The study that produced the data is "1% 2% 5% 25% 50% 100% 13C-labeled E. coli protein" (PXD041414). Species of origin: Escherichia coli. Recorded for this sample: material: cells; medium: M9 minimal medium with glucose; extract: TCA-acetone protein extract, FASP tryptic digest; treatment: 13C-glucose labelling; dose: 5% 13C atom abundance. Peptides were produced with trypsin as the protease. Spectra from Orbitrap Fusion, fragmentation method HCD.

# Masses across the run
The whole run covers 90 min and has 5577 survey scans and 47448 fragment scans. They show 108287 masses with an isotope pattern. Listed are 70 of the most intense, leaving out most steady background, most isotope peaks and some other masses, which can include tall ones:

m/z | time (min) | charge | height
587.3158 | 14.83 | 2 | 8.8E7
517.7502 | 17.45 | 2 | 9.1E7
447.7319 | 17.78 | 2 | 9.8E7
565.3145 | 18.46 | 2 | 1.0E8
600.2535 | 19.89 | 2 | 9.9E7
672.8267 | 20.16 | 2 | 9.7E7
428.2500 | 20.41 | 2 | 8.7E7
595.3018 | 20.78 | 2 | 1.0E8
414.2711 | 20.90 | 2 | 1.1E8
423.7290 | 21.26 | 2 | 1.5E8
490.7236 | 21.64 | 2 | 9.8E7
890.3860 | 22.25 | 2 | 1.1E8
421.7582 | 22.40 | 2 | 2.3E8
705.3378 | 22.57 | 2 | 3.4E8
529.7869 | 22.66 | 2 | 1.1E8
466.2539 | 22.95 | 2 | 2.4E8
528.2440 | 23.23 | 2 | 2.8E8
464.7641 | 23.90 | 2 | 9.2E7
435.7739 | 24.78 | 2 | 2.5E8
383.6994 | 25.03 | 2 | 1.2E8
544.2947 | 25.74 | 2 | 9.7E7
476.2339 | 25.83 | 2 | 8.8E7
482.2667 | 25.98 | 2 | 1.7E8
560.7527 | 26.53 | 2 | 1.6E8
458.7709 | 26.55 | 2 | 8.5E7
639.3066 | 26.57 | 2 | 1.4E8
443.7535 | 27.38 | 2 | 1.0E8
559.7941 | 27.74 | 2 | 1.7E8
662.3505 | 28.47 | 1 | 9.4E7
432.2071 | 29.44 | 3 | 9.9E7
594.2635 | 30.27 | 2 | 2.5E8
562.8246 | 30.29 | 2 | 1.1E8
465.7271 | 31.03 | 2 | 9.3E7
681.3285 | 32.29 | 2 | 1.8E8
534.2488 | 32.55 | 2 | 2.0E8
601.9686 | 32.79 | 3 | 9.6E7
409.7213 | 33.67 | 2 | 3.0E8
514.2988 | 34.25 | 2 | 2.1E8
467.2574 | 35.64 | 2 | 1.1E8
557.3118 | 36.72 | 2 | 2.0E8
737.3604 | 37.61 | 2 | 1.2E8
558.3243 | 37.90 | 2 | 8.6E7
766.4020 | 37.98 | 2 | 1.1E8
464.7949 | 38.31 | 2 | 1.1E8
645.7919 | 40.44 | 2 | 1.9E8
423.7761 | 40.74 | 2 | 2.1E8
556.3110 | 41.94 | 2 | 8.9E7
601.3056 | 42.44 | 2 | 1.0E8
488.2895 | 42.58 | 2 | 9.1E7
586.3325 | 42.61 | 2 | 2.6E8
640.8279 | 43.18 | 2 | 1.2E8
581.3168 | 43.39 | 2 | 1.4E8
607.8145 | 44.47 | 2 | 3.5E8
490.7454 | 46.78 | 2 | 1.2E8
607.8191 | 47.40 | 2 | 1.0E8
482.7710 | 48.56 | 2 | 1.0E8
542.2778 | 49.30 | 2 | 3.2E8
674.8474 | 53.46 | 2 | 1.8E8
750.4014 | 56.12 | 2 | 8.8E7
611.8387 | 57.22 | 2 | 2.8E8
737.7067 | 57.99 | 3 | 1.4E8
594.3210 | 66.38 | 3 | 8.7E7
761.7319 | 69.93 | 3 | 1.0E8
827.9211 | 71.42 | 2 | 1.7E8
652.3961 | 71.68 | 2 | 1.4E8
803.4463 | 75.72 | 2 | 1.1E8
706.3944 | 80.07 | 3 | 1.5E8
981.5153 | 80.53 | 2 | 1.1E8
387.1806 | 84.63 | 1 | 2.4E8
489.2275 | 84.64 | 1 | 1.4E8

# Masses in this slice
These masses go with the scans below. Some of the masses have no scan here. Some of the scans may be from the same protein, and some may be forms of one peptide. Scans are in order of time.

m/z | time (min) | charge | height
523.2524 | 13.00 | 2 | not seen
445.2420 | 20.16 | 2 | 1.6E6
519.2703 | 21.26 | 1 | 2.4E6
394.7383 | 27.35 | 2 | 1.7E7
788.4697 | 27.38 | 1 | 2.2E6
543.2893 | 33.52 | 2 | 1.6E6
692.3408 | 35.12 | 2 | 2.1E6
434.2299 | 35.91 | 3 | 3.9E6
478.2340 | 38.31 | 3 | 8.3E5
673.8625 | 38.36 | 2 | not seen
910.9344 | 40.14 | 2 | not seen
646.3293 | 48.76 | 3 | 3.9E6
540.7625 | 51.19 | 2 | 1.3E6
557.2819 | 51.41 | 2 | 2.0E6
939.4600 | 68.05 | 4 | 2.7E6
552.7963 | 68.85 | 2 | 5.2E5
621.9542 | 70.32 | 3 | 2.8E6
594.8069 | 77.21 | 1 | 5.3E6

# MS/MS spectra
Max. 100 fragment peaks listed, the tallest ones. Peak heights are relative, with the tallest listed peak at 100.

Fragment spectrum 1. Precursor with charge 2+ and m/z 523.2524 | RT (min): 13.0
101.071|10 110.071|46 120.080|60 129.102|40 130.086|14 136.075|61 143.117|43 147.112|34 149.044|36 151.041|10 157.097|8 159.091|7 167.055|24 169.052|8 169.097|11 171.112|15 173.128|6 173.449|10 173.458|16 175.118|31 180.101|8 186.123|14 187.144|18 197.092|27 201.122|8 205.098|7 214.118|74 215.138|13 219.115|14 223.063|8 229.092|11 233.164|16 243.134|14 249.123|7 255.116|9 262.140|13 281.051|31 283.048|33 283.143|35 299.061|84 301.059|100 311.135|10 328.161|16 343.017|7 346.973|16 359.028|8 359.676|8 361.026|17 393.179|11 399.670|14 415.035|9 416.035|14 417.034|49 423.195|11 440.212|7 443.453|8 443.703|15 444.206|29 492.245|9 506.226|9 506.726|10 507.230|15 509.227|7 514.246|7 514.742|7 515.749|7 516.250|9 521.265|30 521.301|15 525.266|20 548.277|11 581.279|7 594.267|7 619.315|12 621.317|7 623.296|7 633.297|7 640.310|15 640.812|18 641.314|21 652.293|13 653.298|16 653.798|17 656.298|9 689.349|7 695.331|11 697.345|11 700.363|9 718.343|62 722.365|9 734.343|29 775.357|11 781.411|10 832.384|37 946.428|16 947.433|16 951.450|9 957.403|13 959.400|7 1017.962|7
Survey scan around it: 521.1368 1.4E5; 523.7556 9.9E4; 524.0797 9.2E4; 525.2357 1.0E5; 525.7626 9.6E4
Candidate sequences: {"VNNPEVMDK": "99%"}
Protein: Thiosulfate-binding protein (cysP, P16700)
Fragment assignments:
129.102	y1-H2O
130.086	y1-NH3
147.112	y1
186.123	a2
197.092	b2-NH3
214.118	b2
262.140	y2
311.135	b3-NH3
328.161	b3
359.676	y6++
393.179	y3
492.245	y4
514.246	precursor-H2O++
514.742	precursor-NH3++
718.343	y6
832.384	y7
946.428	y8
947.433	y8 iso1

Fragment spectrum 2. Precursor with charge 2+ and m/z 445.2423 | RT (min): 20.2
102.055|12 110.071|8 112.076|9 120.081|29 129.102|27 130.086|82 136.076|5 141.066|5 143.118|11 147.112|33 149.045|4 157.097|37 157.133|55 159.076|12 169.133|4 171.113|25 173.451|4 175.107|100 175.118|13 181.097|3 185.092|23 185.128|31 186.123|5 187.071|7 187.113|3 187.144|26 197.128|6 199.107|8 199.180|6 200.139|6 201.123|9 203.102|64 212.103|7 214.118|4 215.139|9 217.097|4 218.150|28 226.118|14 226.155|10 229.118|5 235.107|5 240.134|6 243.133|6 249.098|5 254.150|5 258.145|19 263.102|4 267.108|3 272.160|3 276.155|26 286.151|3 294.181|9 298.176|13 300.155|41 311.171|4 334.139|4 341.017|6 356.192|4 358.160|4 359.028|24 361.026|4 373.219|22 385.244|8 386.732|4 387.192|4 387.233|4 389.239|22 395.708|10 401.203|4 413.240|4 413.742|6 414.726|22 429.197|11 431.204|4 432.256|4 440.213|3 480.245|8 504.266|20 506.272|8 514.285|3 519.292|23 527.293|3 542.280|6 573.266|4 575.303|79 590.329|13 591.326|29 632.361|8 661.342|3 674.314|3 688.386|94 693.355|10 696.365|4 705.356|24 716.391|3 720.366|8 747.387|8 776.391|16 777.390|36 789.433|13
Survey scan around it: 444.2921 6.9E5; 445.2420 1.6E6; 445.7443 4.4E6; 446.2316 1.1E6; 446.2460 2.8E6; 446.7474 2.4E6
Candidate sequences: {"LADAPQFK": "99%"}
Protein: Riboflavin biosynthesis protein RibD (ribD, P25539)
Fragment assignments:
120.081	imm F
129.102	y1-H2O
130.086	y1-NH3
147.112	y1
157.133	a2
185.128	b2
272.160	a3
294.181	y2
300.155	b3
519.292	y4
590.329	y5
705.356	y6
776.391	y7

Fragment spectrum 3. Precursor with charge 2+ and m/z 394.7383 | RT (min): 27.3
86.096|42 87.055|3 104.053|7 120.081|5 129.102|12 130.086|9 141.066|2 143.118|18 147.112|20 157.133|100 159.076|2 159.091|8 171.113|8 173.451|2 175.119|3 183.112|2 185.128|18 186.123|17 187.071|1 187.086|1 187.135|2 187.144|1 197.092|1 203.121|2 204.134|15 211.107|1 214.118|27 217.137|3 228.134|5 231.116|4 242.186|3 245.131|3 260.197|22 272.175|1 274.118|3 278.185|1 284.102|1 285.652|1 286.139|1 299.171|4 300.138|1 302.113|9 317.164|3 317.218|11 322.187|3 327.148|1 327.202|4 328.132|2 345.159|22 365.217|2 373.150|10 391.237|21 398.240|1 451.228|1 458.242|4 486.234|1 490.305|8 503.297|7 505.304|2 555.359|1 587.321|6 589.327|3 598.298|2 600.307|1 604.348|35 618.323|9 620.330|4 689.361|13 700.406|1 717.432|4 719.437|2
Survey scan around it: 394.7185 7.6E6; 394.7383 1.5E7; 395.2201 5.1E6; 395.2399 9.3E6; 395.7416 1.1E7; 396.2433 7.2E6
Candidate sequences: {"ALNVMLK": "99%"}
Protein: Pyruvate dehydrogenase E1 component (aceE, P0AFG9)
Fragment assignments:
86.096	imm L/I
87.055	imm N
104.053	imm M
129.102	y1-H2O
130.086	y1-NH3
147.112	y1
157.133	a2
185.128	b2
186.123	internal-NV-CO
203.121	internal-VM-CO
214.118	internal-NV
217.137	internal-ML-CO
228.134	internal-LN
231.116	internal-VM
242.186	y2-H2O
245.131	internal-ML
260.197	y2
299.171	b3
327.202	internal-LNV
345.159	internal-NVM
391.237	y3
398.240	b4
458.242	internal-LNVM
490.305	y4
587.321	y5-NH3
604.348	y5
700.406	y6-NH3
717.432	y6

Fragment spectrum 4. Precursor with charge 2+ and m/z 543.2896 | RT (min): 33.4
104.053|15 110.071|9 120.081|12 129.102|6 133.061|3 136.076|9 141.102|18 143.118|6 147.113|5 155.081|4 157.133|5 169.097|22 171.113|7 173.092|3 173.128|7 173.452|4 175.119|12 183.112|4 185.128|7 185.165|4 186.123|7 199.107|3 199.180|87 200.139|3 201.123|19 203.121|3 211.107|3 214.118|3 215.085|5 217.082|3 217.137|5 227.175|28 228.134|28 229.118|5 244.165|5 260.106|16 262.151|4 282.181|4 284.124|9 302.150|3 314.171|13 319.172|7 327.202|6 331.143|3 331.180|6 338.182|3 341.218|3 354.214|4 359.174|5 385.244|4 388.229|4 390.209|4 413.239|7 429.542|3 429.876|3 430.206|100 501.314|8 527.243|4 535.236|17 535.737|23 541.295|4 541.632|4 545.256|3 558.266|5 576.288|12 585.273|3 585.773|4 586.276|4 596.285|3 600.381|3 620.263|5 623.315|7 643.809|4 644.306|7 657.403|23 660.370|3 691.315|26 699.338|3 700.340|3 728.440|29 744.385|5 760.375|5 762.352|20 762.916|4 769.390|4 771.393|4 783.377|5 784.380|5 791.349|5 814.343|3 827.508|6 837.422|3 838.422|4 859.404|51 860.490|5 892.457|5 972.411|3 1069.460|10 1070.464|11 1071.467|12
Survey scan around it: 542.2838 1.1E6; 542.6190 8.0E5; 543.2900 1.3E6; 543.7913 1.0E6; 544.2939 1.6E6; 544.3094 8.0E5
Candidate sequences: {"LIPADWQSR": "99%"}
Protein: Thiosulfate-binding protein (cysP, P16700)
Fragment assignments:
175.119	y1
199.180	a2
227.175	b2
262.151	y2
282.181	internal-IPA
284.124	internal-PAD
390.209	y3
430.206	y7++
576.288	y4
691.315	y5
762.352	y6
859.404	y7
Probably co-isolated: AGMVAGVIVNR, charge 2, m/z 543.81; its peaks: b3 260.106, b4 359.174, y3 388.229, y4 501.314, y5 600.381, y6 657.403, y7 728.440, y8 827.508

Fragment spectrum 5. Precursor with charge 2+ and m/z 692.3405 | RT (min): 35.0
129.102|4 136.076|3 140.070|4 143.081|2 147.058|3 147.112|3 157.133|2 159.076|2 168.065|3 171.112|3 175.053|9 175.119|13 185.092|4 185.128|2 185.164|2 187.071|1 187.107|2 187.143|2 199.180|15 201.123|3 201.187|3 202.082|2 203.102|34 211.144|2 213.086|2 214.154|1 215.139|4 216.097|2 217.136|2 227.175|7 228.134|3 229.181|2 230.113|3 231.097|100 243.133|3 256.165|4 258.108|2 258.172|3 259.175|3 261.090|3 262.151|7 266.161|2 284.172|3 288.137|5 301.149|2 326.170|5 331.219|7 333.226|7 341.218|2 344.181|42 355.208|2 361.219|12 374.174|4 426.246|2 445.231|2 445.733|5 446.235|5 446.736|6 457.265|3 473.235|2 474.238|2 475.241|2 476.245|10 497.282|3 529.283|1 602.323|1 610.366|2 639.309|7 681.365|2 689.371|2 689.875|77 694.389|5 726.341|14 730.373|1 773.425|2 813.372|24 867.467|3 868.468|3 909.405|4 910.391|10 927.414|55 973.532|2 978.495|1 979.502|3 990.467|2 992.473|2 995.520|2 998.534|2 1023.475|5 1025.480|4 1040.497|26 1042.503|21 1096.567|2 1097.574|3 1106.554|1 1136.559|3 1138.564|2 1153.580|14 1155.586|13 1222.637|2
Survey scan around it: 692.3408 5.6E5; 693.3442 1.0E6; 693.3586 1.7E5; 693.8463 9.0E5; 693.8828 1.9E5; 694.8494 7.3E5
Candidate sequences: {"TELLNSSYDVSR": "99%"}
Protein: Thiosulfate-binding protein (cysP, P16700)
Fragment assignments:
136.076	imm Y
175.119	y1
187.107	internal-VS
199.180	internal-LL-CO
202.082	internal-NS
203.102	a2
213.086	b2-H2O
215.139	internal-EL-CO
227.175	internal-LL
228.134	internal-LN
231.097	b2
243.133	internal-EL
262.151	y2
326.170	b3-H2O
341.218	internal-LLN
344.181	b3
361.219	y3
457.265	b4
476.245	y4
639.309	y5
726.341	y6
813.372	y7
909.405	y8-H2O
910.391	y8-NH3
927.414	y8
1040.497	y9
1136.559	y10-NH3
1153.580	y10

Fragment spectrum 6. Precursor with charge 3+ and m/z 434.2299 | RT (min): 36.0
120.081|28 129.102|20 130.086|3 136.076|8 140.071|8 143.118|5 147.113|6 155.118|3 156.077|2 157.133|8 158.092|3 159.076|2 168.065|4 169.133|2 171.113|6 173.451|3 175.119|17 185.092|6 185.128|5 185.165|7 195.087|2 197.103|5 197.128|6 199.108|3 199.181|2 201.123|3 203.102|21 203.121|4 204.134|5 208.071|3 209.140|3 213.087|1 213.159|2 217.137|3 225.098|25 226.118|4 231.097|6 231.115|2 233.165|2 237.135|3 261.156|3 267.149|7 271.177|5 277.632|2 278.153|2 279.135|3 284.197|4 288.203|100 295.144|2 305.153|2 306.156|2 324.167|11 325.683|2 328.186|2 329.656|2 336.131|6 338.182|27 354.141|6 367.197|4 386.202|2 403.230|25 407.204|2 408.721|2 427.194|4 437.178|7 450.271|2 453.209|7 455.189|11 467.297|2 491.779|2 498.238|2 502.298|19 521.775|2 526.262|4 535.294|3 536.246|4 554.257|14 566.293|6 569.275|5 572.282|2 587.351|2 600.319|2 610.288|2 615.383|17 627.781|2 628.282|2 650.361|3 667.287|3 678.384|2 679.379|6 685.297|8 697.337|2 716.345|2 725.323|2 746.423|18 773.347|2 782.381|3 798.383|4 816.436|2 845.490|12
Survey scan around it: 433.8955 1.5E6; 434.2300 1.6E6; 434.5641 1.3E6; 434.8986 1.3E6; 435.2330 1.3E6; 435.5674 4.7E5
Candidate sequences: unassigned
Part of the spectrum fits: TESHVMLVDLR, charge 3, m/z 433.89; its peaks: y1 175.119, b2 231.097, y2 288.203, y3 403.230, b4 455.189, y4 502.298, b5 554.257, y5 615.383, b6 685.297, y6 746.423, b7 798.383, y7 845.490

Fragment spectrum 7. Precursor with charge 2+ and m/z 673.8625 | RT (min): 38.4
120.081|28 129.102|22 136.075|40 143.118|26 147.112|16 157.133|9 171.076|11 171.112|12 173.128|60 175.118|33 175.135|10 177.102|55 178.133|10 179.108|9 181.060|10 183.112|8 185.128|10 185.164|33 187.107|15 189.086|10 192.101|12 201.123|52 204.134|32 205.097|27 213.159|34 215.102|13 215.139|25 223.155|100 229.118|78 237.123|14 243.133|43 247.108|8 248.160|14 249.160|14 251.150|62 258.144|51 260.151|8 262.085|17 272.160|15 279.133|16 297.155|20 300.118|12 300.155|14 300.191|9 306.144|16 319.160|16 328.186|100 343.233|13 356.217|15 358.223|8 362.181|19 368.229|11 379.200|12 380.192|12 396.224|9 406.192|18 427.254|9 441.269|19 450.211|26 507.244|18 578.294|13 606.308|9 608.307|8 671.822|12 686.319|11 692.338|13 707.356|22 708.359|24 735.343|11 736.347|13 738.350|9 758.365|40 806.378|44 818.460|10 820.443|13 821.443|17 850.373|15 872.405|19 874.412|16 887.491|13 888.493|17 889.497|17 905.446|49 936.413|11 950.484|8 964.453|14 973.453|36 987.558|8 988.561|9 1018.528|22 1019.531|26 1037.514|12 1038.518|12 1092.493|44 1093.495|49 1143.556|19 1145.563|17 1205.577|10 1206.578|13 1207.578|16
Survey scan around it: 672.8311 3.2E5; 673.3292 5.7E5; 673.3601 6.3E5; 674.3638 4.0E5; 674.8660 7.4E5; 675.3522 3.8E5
Candidate sequences: {"IDVLVNNAGAMTK isolated at M+1": "99%"}
Protein: Uncharacterized oxidoreductase YohF (yohF, P33368)
Fragment assignments:
129.102	y1-H2O
147.112	y1
201.123	a2
229.118	b2
248.160	y2
300.191	a3
328.186	b3
379.200	y3
427.254	internal-DVLV
441.269	b4
578.294	y6
608.307	y12-NH3++
692.338	y7
806.378	y8
821.443	b8-H2O
905.446	y9
950.484	b10-NH3
1018.528	y10
1019.531	y10 iso1

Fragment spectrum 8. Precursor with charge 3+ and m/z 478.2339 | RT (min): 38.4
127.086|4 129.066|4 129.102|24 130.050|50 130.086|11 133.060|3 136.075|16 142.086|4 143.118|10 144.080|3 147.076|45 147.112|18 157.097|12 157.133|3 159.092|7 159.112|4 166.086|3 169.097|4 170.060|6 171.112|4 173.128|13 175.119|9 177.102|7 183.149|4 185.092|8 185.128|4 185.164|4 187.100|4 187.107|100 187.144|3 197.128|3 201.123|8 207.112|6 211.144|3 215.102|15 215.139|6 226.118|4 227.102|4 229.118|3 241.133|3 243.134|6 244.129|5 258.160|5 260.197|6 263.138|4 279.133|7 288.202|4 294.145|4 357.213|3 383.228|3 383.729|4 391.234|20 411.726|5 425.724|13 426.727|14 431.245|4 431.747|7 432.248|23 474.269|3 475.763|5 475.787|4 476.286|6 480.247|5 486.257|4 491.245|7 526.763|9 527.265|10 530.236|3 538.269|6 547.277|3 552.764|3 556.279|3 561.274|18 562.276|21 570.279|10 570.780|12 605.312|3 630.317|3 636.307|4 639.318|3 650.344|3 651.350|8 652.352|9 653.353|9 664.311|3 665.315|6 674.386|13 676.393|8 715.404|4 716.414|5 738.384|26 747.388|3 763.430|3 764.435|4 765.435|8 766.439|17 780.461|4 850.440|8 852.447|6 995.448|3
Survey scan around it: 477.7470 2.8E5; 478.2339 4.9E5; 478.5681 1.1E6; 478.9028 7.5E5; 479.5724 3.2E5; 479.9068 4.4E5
Candidate sequences: {"KDLELGGHMASFQ": "99%"}
Protein: Pyruvate dehydrogenase E1 component (aceE, P0AFG9)
Fragment assignments:
129.066	y1-H2O
130.050	y1-NH3
147.076	y1
226.118	b2-H2O
227.102	b2-NH3
244.129	b2
294.145	y2
357.213	b3
425.724	b8++
486.257	b4
491.245	b9++
526.763	b10++
527.265	b10++ iso1
530.236	y10-NH3++
561.274	b11-H2O++
570.279	b11++
570.780	b11++ iso1
850.440	b8

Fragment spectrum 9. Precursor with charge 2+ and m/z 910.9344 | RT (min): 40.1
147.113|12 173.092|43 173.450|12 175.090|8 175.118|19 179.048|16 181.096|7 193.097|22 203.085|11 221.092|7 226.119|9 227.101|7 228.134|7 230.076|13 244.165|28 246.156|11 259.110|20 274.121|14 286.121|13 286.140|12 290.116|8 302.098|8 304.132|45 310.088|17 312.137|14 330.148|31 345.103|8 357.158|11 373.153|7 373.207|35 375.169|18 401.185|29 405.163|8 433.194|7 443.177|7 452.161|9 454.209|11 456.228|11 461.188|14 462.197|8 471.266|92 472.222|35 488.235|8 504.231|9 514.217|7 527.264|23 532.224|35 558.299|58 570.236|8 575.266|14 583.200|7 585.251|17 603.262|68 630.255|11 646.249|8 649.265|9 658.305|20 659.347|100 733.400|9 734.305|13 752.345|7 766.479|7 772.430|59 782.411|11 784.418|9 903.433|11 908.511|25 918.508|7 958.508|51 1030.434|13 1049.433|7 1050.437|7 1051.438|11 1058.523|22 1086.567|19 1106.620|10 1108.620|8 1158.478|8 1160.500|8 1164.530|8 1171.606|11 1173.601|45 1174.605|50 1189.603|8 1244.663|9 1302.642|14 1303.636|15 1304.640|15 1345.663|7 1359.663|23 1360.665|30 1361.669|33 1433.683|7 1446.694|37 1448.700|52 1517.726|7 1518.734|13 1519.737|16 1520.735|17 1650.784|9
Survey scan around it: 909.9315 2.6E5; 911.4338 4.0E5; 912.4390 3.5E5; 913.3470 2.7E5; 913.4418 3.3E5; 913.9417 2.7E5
Candidate sequences: {"TAMASGESQWITSPQAR": "99%"}
Protein: Riboflavin biosynthesis protein RibD (ribD, P25539)
Fragment assignments:
173.092	b2
175.118	y1
246.156	y2
274.121	internal-AMA
286.121	b3-H2O
286.140	internal-TSP
290.116	internal-MAS
304.132	b3
357.158	b4-H2O
375.169	b4
462.197	b5
471.266	y4
558.299	y5
630.255	b7-H2O
659.347	y6
772.430	y7
958.508	y8
1049.433	b10
1050.437	b10 iso1
1086.567	y9
1173.601	y10
1174.605	y10 iso1
1302.642	y11
1303.636	y11 iso1
1304.640	y11 iso2
1359.663	y12
1360.665	y12 iso1
1361.669	y12 iso2
1446.694	y13
1517.726	y14

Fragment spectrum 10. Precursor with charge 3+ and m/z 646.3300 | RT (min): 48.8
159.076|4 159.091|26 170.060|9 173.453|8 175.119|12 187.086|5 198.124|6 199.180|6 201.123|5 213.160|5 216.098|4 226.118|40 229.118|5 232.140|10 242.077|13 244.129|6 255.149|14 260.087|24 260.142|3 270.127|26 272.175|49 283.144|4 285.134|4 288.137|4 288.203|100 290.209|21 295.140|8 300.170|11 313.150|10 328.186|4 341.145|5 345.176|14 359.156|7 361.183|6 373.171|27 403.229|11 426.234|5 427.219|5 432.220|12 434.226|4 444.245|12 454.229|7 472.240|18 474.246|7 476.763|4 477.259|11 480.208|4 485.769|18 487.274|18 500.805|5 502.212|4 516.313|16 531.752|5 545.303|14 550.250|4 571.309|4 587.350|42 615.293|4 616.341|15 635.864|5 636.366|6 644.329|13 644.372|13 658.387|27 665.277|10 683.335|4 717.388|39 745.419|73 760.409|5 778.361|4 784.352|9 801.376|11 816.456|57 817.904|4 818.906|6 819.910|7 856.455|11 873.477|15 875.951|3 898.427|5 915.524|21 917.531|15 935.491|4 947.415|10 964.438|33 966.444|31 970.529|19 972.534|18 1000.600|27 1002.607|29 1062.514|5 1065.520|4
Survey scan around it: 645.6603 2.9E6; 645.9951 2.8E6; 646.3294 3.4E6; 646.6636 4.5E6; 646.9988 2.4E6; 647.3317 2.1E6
Candidate sequences: unassigned

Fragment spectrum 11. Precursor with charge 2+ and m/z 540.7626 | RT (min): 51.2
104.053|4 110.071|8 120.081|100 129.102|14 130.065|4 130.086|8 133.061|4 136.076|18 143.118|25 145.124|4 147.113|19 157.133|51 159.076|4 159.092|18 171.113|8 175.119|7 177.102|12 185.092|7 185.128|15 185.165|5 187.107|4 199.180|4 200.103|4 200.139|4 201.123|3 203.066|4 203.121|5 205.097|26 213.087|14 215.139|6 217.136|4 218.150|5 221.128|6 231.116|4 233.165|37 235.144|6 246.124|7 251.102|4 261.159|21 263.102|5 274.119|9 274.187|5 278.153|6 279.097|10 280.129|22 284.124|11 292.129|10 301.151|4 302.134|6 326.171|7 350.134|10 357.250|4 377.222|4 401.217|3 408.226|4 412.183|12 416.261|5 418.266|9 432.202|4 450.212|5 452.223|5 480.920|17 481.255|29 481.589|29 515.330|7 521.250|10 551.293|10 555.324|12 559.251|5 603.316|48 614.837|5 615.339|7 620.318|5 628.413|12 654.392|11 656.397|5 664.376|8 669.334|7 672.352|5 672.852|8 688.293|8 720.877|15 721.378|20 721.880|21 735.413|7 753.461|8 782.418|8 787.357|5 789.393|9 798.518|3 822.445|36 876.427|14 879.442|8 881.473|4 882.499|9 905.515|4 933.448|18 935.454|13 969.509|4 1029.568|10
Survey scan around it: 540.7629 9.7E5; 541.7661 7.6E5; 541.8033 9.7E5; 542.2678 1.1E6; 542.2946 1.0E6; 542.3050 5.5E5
Candidate sequences: {"FGSWPEVMK": "99%"}
Protein: Thiosulfate-binding protein (cysP, P16700)
Fragment assignments:
104.053	imm M
120.081	imm F
129.102	y1-H2O
130.086	y1-NH3
147.113	y1
159.092	imm W
177.102	a2
205.097	b2
274.119	b3-H2O
278.153	y2
292.129	b3
326.171	internal-PEV
377.222	y3
603.316	y5
789.393	y6
876.427	y7
933.448	y8

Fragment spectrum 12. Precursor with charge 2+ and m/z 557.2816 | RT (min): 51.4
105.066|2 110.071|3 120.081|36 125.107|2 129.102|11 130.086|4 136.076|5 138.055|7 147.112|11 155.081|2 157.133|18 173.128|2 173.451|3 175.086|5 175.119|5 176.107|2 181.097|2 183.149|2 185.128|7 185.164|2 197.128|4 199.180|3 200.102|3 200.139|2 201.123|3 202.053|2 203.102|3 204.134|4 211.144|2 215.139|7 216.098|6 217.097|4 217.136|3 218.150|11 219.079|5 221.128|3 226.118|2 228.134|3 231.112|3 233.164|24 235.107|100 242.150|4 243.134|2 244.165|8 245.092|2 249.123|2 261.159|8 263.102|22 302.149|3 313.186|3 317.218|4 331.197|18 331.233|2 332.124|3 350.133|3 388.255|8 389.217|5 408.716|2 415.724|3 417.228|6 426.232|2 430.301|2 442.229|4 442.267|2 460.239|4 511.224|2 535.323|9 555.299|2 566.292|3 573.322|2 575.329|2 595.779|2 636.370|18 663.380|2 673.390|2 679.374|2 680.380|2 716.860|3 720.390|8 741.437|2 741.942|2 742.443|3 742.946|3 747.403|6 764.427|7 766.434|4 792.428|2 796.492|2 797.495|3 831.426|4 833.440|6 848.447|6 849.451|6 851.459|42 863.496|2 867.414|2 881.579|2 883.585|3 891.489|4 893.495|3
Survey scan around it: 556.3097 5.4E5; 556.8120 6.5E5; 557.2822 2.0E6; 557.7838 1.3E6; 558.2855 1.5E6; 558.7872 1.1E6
Candidate sequences: {"DFSQTFGLAK": "99%"}
Protein: Uncharacterized protein YhcO (yhcO, P64618)
Fragment assignments:
120.081	imm F
129.102	y1-H2O
130.086	y1-NH3
147.112	y1
157.133	internal-LA-CO
185.128	internal-LA
200.139	y2-H2O
201.123	y2-NH3
216.098	internal-SQ
218.150	y2
221.128	internal-TF-CO
231.112	internal-TF-H2O
235.107	a2
242.150	internal-GLA
245.092	b2-H2O
249.123	internal-TF
263.102	b2
331.233	y3
332.124	b3-H2O
350.133	b3
388.255	y4
389.217	internal-FGLA
417.228	y8-H2O++
426.232	y8++
535.323	y5
636.370	y6
747.403	y7-NH3
764.427	y7
851.459	y8

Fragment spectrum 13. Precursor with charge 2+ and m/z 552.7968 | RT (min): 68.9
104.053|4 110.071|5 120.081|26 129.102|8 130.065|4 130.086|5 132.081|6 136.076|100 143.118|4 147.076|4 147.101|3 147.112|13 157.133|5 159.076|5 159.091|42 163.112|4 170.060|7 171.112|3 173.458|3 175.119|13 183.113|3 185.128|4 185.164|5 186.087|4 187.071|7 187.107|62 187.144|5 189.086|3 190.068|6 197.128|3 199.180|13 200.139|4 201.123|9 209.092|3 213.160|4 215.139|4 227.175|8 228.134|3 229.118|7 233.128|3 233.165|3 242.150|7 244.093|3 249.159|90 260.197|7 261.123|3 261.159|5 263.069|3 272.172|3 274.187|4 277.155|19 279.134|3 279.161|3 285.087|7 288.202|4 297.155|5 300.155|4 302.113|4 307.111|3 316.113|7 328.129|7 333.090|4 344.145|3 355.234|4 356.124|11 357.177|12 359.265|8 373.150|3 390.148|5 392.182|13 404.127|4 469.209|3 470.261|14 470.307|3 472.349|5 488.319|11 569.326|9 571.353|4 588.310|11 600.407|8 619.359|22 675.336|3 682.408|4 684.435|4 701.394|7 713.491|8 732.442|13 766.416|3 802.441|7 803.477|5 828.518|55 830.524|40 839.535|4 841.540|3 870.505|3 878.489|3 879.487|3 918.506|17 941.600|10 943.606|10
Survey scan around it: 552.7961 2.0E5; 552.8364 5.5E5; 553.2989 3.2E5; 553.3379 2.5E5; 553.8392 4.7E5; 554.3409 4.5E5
Candidate sequences: {"WN[Deamidated]AIMTVLR": "99%"}
Protein: Pyruvate dehydrogenase E1 component (aceE, P0AFG9)
Fragment assignments:
104.053	imm M
159.091	imm W
175.119	y1
285.087	b2-NH3
288.202	y2
302.113	b2
356.124	b3-NH3
373.150	b3
469.209	b4-NH3
470.307	y4-H2O
488.319	y4
619.359	y5
732.442	y6
803.477	y7
918.506	y8

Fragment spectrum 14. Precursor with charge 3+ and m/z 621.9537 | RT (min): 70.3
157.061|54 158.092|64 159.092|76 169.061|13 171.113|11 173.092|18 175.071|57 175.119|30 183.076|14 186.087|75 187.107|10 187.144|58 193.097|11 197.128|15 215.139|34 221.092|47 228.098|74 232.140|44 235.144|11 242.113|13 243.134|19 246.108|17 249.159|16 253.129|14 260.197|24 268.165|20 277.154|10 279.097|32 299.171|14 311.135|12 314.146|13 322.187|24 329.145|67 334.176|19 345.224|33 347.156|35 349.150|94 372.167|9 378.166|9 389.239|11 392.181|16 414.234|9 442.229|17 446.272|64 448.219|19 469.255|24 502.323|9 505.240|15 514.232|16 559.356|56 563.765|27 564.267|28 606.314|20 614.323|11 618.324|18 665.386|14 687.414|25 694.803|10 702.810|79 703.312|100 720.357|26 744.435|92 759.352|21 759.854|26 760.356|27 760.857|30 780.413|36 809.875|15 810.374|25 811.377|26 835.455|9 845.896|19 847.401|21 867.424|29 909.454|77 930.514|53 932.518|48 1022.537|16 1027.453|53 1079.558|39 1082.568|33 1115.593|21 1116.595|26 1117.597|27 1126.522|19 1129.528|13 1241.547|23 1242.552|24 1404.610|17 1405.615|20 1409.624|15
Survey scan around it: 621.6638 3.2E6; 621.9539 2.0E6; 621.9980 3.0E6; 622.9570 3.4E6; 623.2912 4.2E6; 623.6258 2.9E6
Candidate sequences: {"SSATIYDVC[Carbamidomethyl]FNHFFR": "99%"}
Protein: Pyruvate dehydrogenase E1 component (aceE, P0AFG9)
Fragment assignments:
157.061	b2-H2O
158.092	y1-NH3
175.071	b2
175.119	y1
228.098	b3-H2O
246.108	b3
322.187	y2
329.145	b4-H2O
347.156	b4
378.166	internal-YDV
392.181	internal-IYD
442.229	b5-H2O
469.255	y3
514.232	y7++
563.765	y8++
564.267	y8++ iso1
606.314	y4
702.810	y10++
703.312	y10++ iso1
720.357	y5
759.352	y11++
759.854	y11++ iso1
760.356	y11++ iso2
760.857	y11++ iso3
809.875	y12++
810.374	y12++ iso1
867.424	y6
1027.453	y7
1126.522	y8
1241.547	y9
1242.552	y9 iso1
1404.610	y10
1405.615	y10 iso1

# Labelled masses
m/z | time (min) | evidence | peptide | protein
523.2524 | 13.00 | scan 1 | VNNPEVMDK | cysP
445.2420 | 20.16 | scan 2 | LADAPQFK | ribD
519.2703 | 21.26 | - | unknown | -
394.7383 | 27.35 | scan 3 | ALNVMLK | aceE
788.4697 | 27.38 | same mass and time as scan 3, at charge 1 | ALNVMLK | aceE
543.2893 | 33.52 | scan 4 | LIPADWQSR | cysP
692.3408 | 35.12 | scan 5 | TELLNSSYDVSR | cysP
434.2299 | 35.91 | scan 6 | unknown | -
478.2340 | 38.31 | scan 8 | KDLELGGHMASFQ | aceE
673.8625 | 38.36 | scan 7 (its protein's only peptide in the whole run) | IDVLVNNAGAMTK isolated at M+1 | yohF (rests on one peptide)
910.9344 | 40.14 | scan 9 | TAMASGESQWITSPQAR | ribD
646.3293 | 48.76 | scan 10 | unknown | -
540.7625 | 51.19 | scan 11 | FGSWPEVMK | cysP
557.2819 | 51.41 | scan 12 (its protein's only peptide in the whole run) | DFSQTFGLAK | yhcO (rests on one peptide)
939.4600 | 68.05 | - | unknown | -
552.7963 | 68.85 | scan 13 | WN[Deamidated]AIMTVLR | aceE
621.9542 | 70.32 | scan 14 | SSATIYDVC[Carbamidomethyl]FNHFFR | aceE
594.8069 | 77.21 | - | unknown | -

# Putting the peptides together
- Scans 1, 4, 5 and 11: 4 peptides of Thiosulfate-binding protein (cysP, P16700). These scans cover residues 26-37, 102-110, 287-295 and 312-320 of its 338 residues.
- Scans 2 and 9: 2 peptides of Riboflavin biosynthesis protein RibD (ribD, P25539). These scans cover residues 161-177 and 342-349 of its 367 residues.
- Scans 3, 8, 13 and 14: 4 peptides of Pyruvate dehydrogenase E1 component (aceE, P0AFG9). These scans cover residues 88-96, 100-127 and 502-508 of its 887 residues.